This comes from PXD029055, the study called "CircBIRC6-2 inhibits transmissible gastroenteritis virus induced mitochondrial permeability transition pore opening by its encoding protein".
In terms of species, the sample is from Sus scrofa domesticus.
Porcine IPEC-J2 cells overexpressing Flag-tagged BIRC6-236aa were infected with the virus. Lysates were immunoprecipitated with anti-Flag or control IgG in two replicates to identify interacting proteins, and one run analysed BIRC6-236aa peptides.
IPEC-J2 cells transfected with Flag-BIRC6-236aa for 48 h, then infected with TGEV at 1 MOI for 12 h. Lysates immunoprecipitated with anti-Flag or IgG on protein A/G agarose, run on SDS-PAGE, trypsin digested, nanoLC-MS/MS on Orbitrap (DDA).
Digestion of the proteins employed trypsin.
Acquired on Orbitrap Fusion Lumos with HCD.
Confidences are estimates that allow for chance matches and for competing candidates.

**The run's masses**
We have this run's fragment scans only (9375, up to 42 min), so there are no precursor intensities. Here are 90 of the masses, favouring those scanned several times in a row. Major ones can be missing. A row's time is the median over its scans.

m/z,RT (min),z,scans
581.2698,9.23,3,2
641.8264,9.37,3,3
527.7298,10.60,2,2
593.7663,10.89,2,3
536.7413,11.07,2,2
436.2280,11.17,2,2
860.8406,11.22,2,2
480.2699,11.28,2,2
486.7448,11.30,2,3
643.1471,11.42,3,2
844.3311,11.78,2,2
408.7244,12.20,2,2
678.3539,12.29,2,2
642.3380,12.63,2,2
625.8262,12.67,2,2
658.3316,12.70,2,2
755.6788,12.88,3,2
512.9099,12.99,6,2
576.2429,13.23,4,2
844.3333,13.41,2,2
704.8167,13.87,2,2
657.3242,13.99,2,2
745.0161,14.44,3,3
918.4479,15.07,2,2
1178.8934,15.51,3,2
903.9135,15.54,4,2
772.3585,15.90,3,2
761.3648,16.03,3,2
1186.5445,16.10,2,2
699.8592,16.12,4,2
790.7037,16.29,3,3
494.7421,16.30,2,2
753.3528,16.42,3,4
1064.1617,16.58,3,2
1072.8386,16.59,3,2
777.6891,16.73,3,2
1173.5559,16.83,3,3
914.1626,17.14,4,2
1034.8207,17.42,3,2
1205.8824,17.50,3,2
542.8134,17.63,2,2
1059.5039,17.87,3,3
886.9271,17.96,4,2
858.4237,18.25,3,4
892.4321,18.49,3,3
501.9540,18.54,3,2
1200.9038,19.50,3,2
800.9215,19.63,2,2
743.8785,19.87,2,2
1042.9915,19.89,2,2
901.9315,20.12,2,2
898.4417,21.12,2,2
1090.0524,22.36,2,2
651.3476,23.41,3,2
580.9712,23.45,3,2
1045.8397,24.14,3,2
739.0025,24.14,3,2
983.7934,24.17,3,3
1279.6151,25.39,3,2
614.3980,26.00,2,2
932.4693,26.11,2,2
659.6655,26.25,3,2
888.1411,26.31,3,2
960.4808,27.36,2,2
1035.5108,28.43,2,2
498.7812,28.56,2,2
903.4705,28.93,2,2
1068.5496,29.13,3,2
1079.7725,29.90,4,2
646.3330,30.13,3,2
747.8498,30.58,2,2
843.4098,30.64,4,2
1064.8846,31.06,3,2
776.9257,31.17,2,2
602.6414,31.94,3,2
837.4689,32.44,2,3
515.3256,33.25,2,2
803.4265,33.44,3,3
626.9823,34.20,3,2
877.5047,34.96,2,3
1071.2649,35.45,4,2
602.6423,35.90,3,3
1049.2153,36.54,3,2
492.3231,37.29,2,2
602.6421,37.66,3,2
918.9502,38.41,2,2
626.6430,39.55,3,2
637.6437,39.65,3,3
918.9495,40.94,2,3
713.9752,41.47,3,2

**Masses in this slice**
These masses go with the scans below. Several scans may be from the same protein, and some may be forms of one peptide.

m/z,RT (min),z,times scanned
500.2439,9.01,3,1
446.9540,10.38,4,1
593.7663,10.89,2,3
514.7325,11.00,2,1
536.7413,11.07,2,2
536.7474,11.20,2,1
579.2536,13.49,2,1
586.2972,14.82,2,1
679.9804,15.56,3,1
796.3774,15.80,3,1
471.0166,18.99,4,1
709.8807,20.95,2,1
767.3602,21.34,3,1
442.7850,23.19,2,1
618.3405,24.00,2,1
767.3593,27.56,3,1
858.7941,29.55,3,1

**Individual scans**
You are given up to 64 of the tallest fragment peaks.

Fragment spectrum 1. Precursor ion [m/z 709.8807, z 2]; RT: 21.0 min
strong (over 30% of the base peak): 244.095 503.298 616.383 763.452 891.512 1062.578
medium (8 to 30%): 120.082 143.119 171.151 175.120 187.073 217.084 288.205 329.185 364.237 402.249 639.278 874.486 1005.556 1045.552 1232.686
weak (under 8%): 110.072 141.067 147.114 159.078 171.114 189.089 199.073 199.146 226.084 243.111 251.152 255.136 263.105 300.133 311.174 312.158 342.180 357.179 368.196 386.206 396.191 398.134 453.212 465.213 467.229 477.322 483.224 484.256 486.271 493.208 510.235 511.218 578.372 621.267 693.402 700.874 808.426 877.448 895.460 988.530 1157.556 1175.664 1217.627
Proposed peptide: no confident match

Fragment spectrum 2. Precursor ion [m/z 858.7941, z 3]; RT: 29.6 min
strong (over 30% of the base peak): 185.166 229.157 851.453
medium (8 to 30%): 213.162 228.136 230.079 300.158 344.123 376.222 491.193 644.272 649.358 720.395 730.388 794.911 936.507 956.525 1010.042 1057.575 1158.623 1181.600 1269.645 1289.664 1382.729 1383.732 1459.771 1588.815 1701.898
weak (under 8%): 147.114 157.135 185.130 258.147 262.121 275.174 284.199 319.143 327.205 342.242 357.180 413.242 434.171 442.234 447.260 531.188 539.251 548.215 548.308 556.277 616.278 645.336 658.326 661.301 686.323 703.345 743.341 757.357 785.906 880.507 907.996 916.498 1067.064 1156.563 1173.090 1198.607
Proposed peptide: [+27.9949]-AAQQFSKLQTAMRVLGISPDEQK
Estimated confidence: outside chance, 20%
Close rivals: AAQQFS[+27.9949]KLQTAMRVLGISPDEQK [outside chance, 10%]
Peaks accounted for, taking the likeliest candidate: y1+ 147.114 | y2-NH3+ 258.147 | y2+ 275.174 | b6-NH3+ 644.272 | b12-H2O++ 658.326 | b14-H2O++ 785.906 | b14++ 794.911 | b15++ 851.453 | b17++ 936.507 | b14+ 1588.815 | b15+ 1701.898

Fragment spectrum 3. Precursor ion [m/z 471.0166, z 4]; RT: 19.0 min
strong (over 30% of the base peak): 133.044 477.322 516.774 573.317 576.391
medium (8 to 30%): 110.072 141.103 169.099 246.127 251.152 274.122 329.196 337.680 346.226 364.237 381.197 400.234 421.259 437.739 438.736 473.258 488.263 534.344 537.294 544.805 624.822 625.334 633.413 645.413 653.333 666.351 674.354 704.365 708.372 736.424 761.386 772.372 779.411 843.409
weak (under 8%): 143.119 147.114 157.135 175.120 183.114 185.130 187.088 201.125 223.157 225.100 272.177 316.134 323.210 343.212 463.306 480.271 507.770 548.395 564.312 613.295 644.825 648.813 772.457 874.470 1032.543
Proposed peptide: no reliable match

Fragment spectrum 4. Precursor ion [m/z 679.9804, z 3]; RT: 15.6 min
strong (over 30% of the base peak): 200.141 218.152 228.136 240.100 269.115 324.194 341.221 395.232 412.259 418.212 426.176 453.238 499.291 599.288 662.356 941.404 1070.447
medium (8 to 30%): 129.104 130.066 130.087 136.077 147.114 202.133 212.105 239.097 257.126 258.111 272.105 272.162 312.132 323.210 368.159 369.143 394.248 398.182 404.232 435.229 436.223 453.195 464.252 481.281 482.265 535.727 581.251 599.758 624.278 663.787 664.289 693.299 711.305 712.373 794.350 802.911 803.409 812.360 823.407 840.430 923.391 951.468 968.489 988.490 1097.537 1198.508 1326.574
Proposed peptide: GGGTHRSGQGAFGNM[+15.9949]C[+57.0215]RGGR as its M+2 isotope
Estimated confidence: uncertain, 60%
Peaks accounted for: y6-NH3++ 368.159 | y9++ 535.727 | y11++ 599.758 | y12++ 663.787 | y12++ M+1 664.289 | b8-NH3+ 693.299 | y8+ 923.391 | y9+ 1070.447 | y11+ 1198.508 | y12+ 1326.574

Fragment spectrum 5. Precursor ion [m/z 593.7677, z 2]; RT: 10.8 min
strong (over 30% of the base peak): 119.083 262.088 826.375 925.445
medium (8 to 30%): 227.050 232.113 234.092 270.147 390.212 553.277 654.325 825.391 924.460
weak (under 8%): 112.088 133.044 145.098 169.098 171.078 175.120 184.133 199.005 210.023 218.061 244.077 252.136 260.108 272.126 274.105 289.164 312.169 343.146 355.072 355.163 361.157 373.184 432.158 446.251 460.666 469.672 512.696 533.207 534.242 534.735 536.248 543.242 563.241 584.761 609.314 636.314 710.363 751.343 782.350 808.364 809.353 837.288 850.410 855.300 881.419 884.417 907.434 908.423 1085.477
Proposed peptide: TC[+57.0215]VD[+57.0215]TYTNR
Estimated confidence: probable, 90%
Peaks accounted for: imm. R-NH3 112.088 | imm. C(cam) 133.044 | y1+ 175.120 | C[+57.0215]V-CO internal 232.113 | a2+ 234.092 | b2-H2O+ 244.077 | C[+57.0215]V internal 260.108 | b2+ 262.088 | VD[+57.0215] internal 272.126 | D[+57.0215]T internal 274.105 | y2+ 289.164 | b3-H2O+ 343.146 | b3+ 361.157 | y3-NH3+ 373.184 | y3+ 390.212 | C[+57.0215]VD[+57.0215] internal 432.158 | b4+ 533.207 | y8-H2O++ 534.242 | y4-NH3+ 536.248 | y8++ 543.242 | y4+ 553.277 | precursor-H2O++ 584.761 | y5-H2O+ 636.314 | y5+ 654.325 | y6-H2O+ 808.364 | y6-NH3+ 809.353 | y6+ 826.375 | y7-H2O+ 907.434 | y7-NH3+ 908.423 | y7+ 925.445 | y8+ 1085.477

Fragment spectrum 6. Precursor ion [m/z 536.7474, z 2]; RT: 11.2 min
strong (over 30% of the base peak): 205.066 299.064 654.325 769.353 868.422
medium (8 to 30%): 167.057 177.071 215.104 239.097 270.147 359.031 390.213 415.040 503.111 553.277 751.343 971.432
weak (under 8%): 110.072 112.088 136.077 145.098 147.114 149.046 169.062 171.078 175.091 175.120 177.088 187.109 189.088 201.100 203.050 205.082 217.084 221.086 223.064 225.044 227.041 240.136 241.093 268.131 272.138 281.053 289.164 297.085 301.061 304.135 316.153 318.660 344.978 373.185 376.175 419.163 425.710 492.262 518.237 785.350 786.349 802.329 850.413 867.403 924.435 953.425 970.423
Relative to scan 5, this peptide measures about 114.04 Da lighter. The peaks in common include that scan's y1+, y2+, y3+, y4+ and y5+. Shifted by that mass: scan 5's b4+ to 419.163, y8+ to 971.432.
Proposed peptide: TCVDTYTNR
Estimated confidence: secure, 99%
Peaks accounted for: imm. R-NH3 112.088 | imm. Y 136.077 | y1+ 175.120 | a2+ 177.071 | VD-CO internal 187.109 | DT-CO internal 189.088 | b2+ 205.066 | VD internal 215.104 | DT internal 217.084 | y2-NH3+ 272.138 | y2+ 289.164 | b3+ 304.135 | VDT internal 316.153 | y5-H2O++ 318.660 | y3-NH3+ 373.185 | y6-H2O++ 376.175 | y3+ 390.213 | b4+ 419.163 | y7-H2O++ 425.710 | y4+ 553.277 | y5+ 654.325 | y6-H2O+ 751.343 | y6+ 769.353 | y7-H2O+ 850.413 | y7+ 868.422 | y8-H2O+ 953.425 | y8+ 971.432

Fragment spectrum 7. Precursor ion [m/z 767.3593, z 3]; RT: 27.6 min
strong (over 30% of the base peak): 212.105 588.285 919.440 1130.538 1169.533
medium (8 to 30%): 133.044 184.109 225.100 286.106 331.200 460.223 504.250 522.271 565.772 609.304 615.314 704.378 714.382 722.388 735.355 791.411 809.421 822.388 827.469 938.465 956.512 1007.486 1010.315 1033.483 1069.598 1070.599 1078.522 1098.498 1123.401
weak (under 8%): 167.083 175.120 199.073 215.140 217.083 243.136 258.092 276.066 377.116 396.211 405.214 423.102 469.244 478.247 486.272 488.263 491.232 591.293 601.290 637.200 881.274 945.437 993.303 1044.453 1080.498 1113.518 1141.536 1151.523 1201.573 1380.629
Proposed peptide: EFDRHSGSDRSSFSHYSGLK as its M+1 isotope
Estimated confidence: uncertain, 60%
Peaks accounted for: y7++ 396.211 | y9-H2O++ 504.250 | y6+ 704.378 | y7+ 791.411 | y8+ 938.465 | y17-H2O++ 945.437 | y9-H2O+ 1007.486

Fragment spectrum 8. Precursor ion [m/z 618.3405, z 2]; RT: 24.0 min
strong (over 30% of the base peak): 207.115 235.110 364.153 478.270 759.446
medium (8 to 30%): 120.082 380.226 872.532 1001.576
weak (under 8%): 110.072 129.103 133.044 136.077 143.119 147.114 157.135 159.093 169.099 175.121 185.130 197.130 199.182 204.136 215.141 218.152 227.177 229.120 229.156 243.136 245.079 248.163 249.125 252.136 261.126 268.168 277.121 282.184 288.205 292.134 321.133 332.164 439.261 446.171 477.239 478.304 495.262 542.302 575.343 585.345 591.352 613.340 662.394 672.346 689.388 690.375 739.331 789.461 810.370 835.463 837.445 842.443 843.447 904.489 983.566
Proposed peptide: none found

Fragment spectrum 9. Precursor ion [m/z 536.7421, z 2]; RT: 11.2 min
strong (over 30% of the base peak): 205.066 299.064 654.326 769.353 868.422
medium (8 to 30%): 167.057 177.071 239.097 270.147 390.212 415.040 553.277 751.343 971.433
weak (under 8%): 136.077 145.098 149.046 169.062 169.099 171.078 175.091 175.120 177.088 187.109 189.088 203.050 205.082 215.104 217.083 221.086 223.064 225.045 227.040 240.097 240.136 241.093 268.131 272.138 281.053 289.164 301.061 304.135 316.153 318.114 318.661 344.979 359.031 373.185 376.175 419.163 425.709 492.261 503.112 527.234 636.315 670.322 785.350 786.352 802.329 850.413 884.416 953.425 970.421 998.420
Same precursor as scan 6 and at about the same time. Shared peaks include scan 6's y1+, y2+, y3+, y4+, y5+, y6+, y7+ and y8+.
Proposed peptide: TCVDTYTNR
Estimated confidence: secure, 99%
Peaks accounted for: imm. Y 136.077 | y1+ 175.120 | a2+ 177.071 | VD-CO internal 187.109 | DT-CO internal 189.088 | b2+ 205.066 | VD internal 215.104 | DT internal 217.083 | y2-NH3+ 272.138 | y2+ 289.164 | b3+ 304.135 | VDT internal 316.153 | CVD internal 318.114 | y5-H2O++ 318.661 | y3-NH3+ 373.185 | y6-H2O++ 376.175 | y3+ 390.212 | b4+ 419.163 | y7-H2O++ 425.709 | y4+ 553.277 | y5-H2O+ 636.315 | y5+ 654.326 | y6-H2O+ 751.343 | y6+ 769.353 | y7-H2O+ 850.413 | y7+ 868.422 | y8-H2O+ 953.425 | y8+ 971.433

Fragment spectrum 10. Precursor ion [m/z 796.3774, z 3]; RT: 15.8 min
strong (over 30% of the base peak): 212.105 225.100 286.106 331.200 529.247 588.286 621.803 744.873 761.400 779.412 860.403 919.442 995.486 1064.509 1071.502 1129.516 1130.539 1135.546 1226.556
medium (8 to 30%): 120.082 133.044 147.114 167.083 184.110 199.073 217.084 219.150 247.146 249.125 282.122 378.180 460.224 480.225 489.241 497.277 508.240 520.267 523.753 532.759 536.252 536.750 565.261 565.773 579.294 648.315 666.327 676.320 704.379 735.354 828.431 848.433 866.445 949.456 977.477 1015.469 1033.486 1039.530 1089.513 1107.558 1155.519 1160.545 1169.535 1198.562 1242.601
Proposed peptide: ASPAPGSGHPEGPGAHLEMNSLDR as its M+3 isotope
Estimated confidence: outside chance, 30%
Peaks accounted for: y8++ 489.241 | y11++ 621.803 | y6+ 735.354 | y8+ 977.477 | y11+ 1242.601

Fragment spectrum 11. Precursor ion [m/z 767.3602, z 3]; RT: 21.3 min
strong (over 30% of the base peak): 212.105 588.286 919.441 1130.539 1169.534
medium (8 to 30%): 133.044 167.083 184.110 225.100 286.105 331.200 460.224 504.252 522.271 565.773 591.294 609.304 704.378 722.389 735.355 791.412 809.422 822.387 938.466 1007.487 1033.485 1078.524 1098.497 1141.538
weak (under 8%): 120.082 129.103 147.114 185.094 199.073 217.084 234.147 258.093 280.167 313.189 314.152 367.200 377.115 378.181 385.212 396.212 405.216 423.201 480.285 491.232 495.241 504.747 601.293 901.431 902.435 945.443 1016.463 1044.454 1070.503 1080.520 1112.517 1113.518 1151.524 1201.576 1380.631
Proposed peptide: EFDRHSGSDRSSFSHYSGLK as its M+1 isotope
Estimated confidence: favoured, 80%
Peaks accounted for: imm. F 120.082 | y1-H2O+ 129.103 | y1+ 147.114 | y7++ 396.212 | y9-H2O++ 504.252 | y9-NH3++ 504.747 | y6+ 704.378 | y7+ 791.412 | y8+ 938.466 | y17-H2O++ 945.443 | y9-H2O+ 1007.487 | y10+ 1112.517 | y10+ M+1 1113.518 | b10-H2O+ 1169.534

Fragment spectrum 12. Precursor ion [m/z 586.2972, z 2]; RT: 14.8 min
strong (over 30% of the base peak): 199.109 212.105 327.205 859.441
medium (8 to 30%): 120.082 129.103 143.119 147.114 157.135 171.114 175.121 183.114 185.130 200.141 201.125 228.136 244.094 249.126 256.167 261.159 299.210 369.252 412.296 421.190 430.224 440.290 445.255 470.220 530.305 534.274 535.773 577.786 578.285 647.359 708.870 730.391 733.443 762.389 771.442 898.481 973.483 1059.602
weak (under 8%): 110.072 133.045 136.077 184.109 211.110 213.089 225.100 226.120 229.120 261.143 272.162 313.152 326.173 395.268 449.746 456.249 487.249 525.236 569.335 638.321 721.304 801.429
Proposed peptide: TPNPDIIC[+57.0215]NK
Estimated confidence: secure, 99%
Peaks accounted for: y1-H2O+ 129.103 | imm. C(cam) 133.045 | y1+ 147.114 | a2+ 171.114 | b2+ 199.109 | y2+ 261.159 | b3+ 313.152 | PDI internal 326.173 | y3+ 421.190 | y7++ 430.224 | y8++ 487.249 | b5+ 525.236 | y4+ 534.274 | y9++ 535.773 | precursor-NH3++ 577.786 | precursor-NH3++ M+1 578.285 | b6+ 638.321 | y5+ 647.359 | y6+ 762.389 | y7+ 859.441 | y8+ 973.483

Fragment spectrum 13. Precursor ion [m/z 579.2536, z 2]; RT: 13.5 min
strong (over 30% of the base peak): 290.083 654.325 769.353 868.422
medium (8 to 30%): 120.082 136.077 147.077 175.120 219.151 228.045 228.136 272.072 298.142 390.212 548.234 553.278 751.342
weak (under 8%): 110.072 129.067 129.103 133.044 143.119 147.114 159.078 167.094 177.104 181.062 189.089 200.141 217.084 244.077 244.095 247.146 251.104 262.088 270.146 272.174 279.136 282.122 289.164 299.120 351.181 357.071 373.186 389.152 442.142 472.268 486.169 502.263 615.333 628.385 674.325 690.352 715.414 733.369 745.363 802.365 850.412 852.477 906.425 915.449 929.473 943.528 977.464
Against scan 5, this peptide measures about 29.03 Da lighter. The peaks in common include that scan's y1+, y2+, y3+, y4+ and y5+.
Proposed peptide: [+27.9949]-TC[+57.0215]VDTYTNR
Estimated confidence: probable, 90%
Peaks accounted for: imm. C(cam) 133.044 | imm. Y 136.077 | y1+ 175.120 | DT-CO internal 189.089 | DT internal 217.084 | a2+ 262.088 | b2-H2O+ 272.072 | y2+ 289.164 | b2+ 290.083 | y3-NH3+ 373.186 | b3+ 389.152 | y3+ 390.212 | b4-H2O+ 486.169 | y4+ 553.278 | y5+ 654.325 | y6-H2O+ 751.342 | y6+ 769.353 | y7-H2O+ 850.412 | y7+ 868.422

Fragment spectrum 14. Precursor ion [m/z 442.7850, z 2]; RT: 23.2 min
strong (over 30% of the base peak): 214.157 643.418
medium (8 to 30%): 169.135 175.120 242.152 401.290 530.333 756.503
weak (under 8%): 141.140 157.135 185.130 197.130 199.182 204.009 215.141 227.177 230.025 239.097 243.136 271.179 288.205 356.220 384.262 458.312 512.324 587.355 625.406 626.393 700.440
Proposed peptide: QILEILR
Estimated confidence: outside chance, 25%
Close rivals: QILELLR [outside chance, 25%]; QLLELLR [outside chance, 25%]; QLLEILR [outside chance, 25%]
Peaks accounted for, taking the likeliest candidate: y1+ 175.120 | IL-CO internal 199.182 | a2+ 214.157 | LE-CO internal 215.141 | IL internal 227.177 | b2+ 242.152 | LE internal 243.136 | y2-NH3+ 271.179 | y2+ 288.205 | ILE internal 356.220 | y3-NH3+ 384.262 | y3+ 401.290 | y4-H2O+ 512.324 | y4+ 530.333 | y5-H2O+ 625.406 | y5-NH3+ 626.393 | y5+ 643.418 | y6+ 756.503

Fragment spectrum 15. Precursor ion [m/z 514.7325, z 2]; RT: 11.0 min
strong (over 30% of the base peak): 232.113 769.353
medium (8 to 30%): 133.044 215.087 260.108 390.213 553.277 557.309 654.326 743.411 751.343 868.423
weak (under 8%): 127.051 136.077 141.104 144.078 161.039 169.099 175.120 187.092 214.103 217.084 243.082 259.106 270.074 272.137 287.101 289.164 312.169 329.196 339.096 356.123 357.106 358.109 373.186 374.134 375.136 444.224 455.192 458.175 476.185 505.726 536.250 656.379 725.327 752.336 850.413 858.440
Relative to scan 9, this peptide measures about 44.02 Da lighter. Recurring here: scan 9's y1+, y2+, y3+, y4+, y5+, y6+ and y7+. Shifted by that mass: that scan's b3+ to 260.108 (b2+ here), b4+ to 375.136 (b3+ here).
Proposed peptide: C[+57.0215]VDTYTNR
Estimated confidence: secure, 99%
Peaks accounted for: a1+ 133.044 | imm. Y 136.077 | y1+ 175.120 | DT internal 217.084 | a2+ 232.113 | b2+ 260.108 | y2-NH3+ 272.137 | y2+ 289.164 | y3-NH3+ 373.186 | b3+ 375.136 | y3+ 390.213 | b4-H2O+ 458.175 | b4+ 476.185 | precursor-H2O++ 505.726 | y4-NH3+ 536.250 | y4+ 553.277 | y5+ 654.326 | y6-H2O+ 751.343 | y6+ 769.353 | y7-H2O+ 850.413 | y7+ 868.423

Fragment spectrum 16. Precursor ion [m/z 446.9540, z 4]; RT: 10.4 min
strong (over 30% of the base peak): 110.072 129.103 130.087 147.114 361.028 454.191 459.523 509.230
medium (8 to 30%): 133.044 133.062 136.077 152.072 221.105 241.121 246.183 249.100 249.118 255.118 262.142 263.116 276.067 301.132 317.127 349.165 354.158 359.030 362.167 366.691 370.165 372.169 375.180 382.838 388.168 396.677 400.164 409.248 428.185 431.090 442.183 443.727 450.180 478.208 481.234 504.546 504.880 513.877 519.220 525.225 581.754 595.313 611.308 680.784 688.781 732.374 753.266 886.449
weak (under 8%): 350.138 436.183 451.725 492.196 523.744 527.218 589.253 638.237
Proposed peptide: unassigned

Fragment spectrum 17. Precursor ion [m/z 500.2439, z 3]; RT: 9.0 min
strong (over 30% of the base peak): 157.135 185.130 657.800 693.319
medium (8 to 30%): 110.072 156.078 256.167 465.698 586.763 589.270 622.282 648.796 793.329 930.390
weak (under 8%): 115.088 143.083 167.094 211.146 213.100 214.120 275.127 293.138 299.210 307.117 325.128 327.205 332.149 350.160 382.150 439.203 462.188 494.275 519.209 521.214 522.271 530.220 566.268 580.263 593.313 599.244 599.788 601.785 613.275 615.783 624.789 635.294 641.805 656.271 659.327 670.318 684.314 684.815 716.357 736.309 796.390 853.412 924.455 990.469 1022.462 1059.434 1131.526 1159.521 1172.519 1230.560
Proposed peptide: no peptide assigned

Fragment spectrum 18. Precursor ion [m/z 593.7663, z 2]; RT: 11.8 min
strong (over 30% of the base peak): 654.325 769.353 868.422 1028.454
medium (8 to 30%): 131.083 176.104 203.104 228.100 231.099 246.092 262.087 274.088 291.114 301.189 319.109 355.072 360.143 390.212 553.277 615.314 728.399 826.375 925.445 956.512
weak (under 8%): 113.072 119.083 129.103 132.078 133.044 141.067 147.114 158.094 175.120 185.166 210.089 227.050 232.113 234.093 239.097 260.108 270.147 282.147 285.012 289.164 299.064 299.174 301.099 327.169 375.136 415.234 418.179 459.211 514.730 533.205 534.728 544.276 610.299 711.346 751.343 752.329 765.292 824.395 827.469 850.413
The same precursor as scan 5. A modification may sit on another residue here, which would move the fragments between the two sites. The peaks in common include scan 5's b4+, y1+, y2+, y3+, y4+ and y5+.
Proposed peptide: [+57.0215]-TC[+57.0215]VDTYTNR
Estimated confidence: favoured, 80%
Peaks accounted for: a1+ 131.083 | imm. C(cam) 133.044 | y1-NH3+ 158.094 | y1+ 175.120 | C[+57.0215]V-CO internal 232.113 | C[+57.0215]V internal 260.108 | y2+ 289.164 | a2+ 291.114 | b2-H2O+ 301.099 | b2+ 319.109 | C[+57.0215]VD internal 375.136 | y3+ 390.212 | b3+ 418.179 | y8++ 514.730 | b4+ 533.205 | y4+ 553.277 | y5+ 654.325 | y6-H2O+ 751.343 | y6-NH3+ 752.329 | y6+ 769.353 | y7-H2O+ 850.413 | y7+ 868.422 | y8+ 1028.454

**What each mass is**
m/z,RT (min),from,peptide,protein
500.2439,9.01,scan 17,unknown,-
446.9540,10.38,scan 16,unknown,-
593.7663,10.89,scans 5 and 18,TC[+57.0215]VD[+57.0215]TYTNR,Dual E2 ubiquitin-conjugating enzyme/E3 ubiquitin-protein ligase BIRC6 (A0A4X1TAP8)
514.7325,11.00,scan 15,C[+57.0215]VDTYTNR,Dual E2 ubiquitin-conjugating enzyme/E3 ubiquitin-protein ligase BIRC6 (A0A4X1TAP8)
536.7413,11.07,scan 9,TCVDTYTNR,Dual E2 ubiquitin-conjugating enzyme/E3 ubiquitin-protein ligase BIRC6 (A0A4X1TAP8)
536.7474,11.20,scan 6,TCVDTYTNR,Dual E2 ubiquitin-conjugating enzyme/E3 ubiquitin-protein ligase BIRC6 (A0A4X1TAP8)
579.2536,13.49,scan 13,[+27.9949]-TC[+57.0215]VDTYTNR,Dual E2 ubiquitin-conjugating enzyme/E3 ubiquitin-protein ligase BIRC6 (A0A4X1TAP8)
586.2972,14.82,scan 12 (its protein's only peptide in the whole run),TPNPDIIC[+57.0215]NK,TRMU (rests on one peptide)
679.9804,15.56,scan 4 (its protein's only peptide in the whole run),GGGTHRSGQGAFGNM[+15.9949]C[+57.0215]RGGR as its M+2 isotope (uncertain),"RPL4, if the peptide is right (rests on one peptide)"
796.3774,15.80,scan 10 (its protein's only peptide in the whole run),ASPAPGSGHPEGPGAHLEMNSLDR as its M+3 isotope (only a guess),"TOMM70, if the peptide is right (rests on one peptide)"
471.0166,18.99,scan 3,unknown,-
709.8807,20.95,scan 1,unknown,-
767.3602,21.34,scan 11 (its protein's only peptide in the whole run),EFDRHSGSDRSSFSHYSGLK as its M+1 isotope (uncertain),"SERBP1, if the peptide is right (rests on one peptide)"
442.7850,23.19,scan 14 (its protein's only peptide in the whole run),QILEILR (I or L uncertain),TPR (rests on one peptide)
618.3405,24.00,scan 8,unknown,-
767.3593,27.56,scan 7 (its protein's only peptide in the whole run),EFDRHSGSDRSSFSHYSGLK as its M+1 isotope (uncertain),"SERBP1, if the peptide is right (rests on one peptide)"
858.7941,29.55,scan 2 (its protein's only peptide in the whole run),[+27.9949]-AAQQFSKLQTAMRVLGISPDEQK (only a guess),"Unconventional myosin-XVIIIa (A0A8D1J2S8), if the peptide is right (rests on one peptide)"

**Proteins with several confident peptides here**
- Scans 5, 6, 9, 13 and 15: 2 peptides of Dual E2 ubiquitin-conjugating enzyme/E3 ubiquitin-protein ligase BIRC6 (A0A4X1TAP8). These scans cover residues 4473-4481 of its 4888 residues. Scan 18 may belong here too.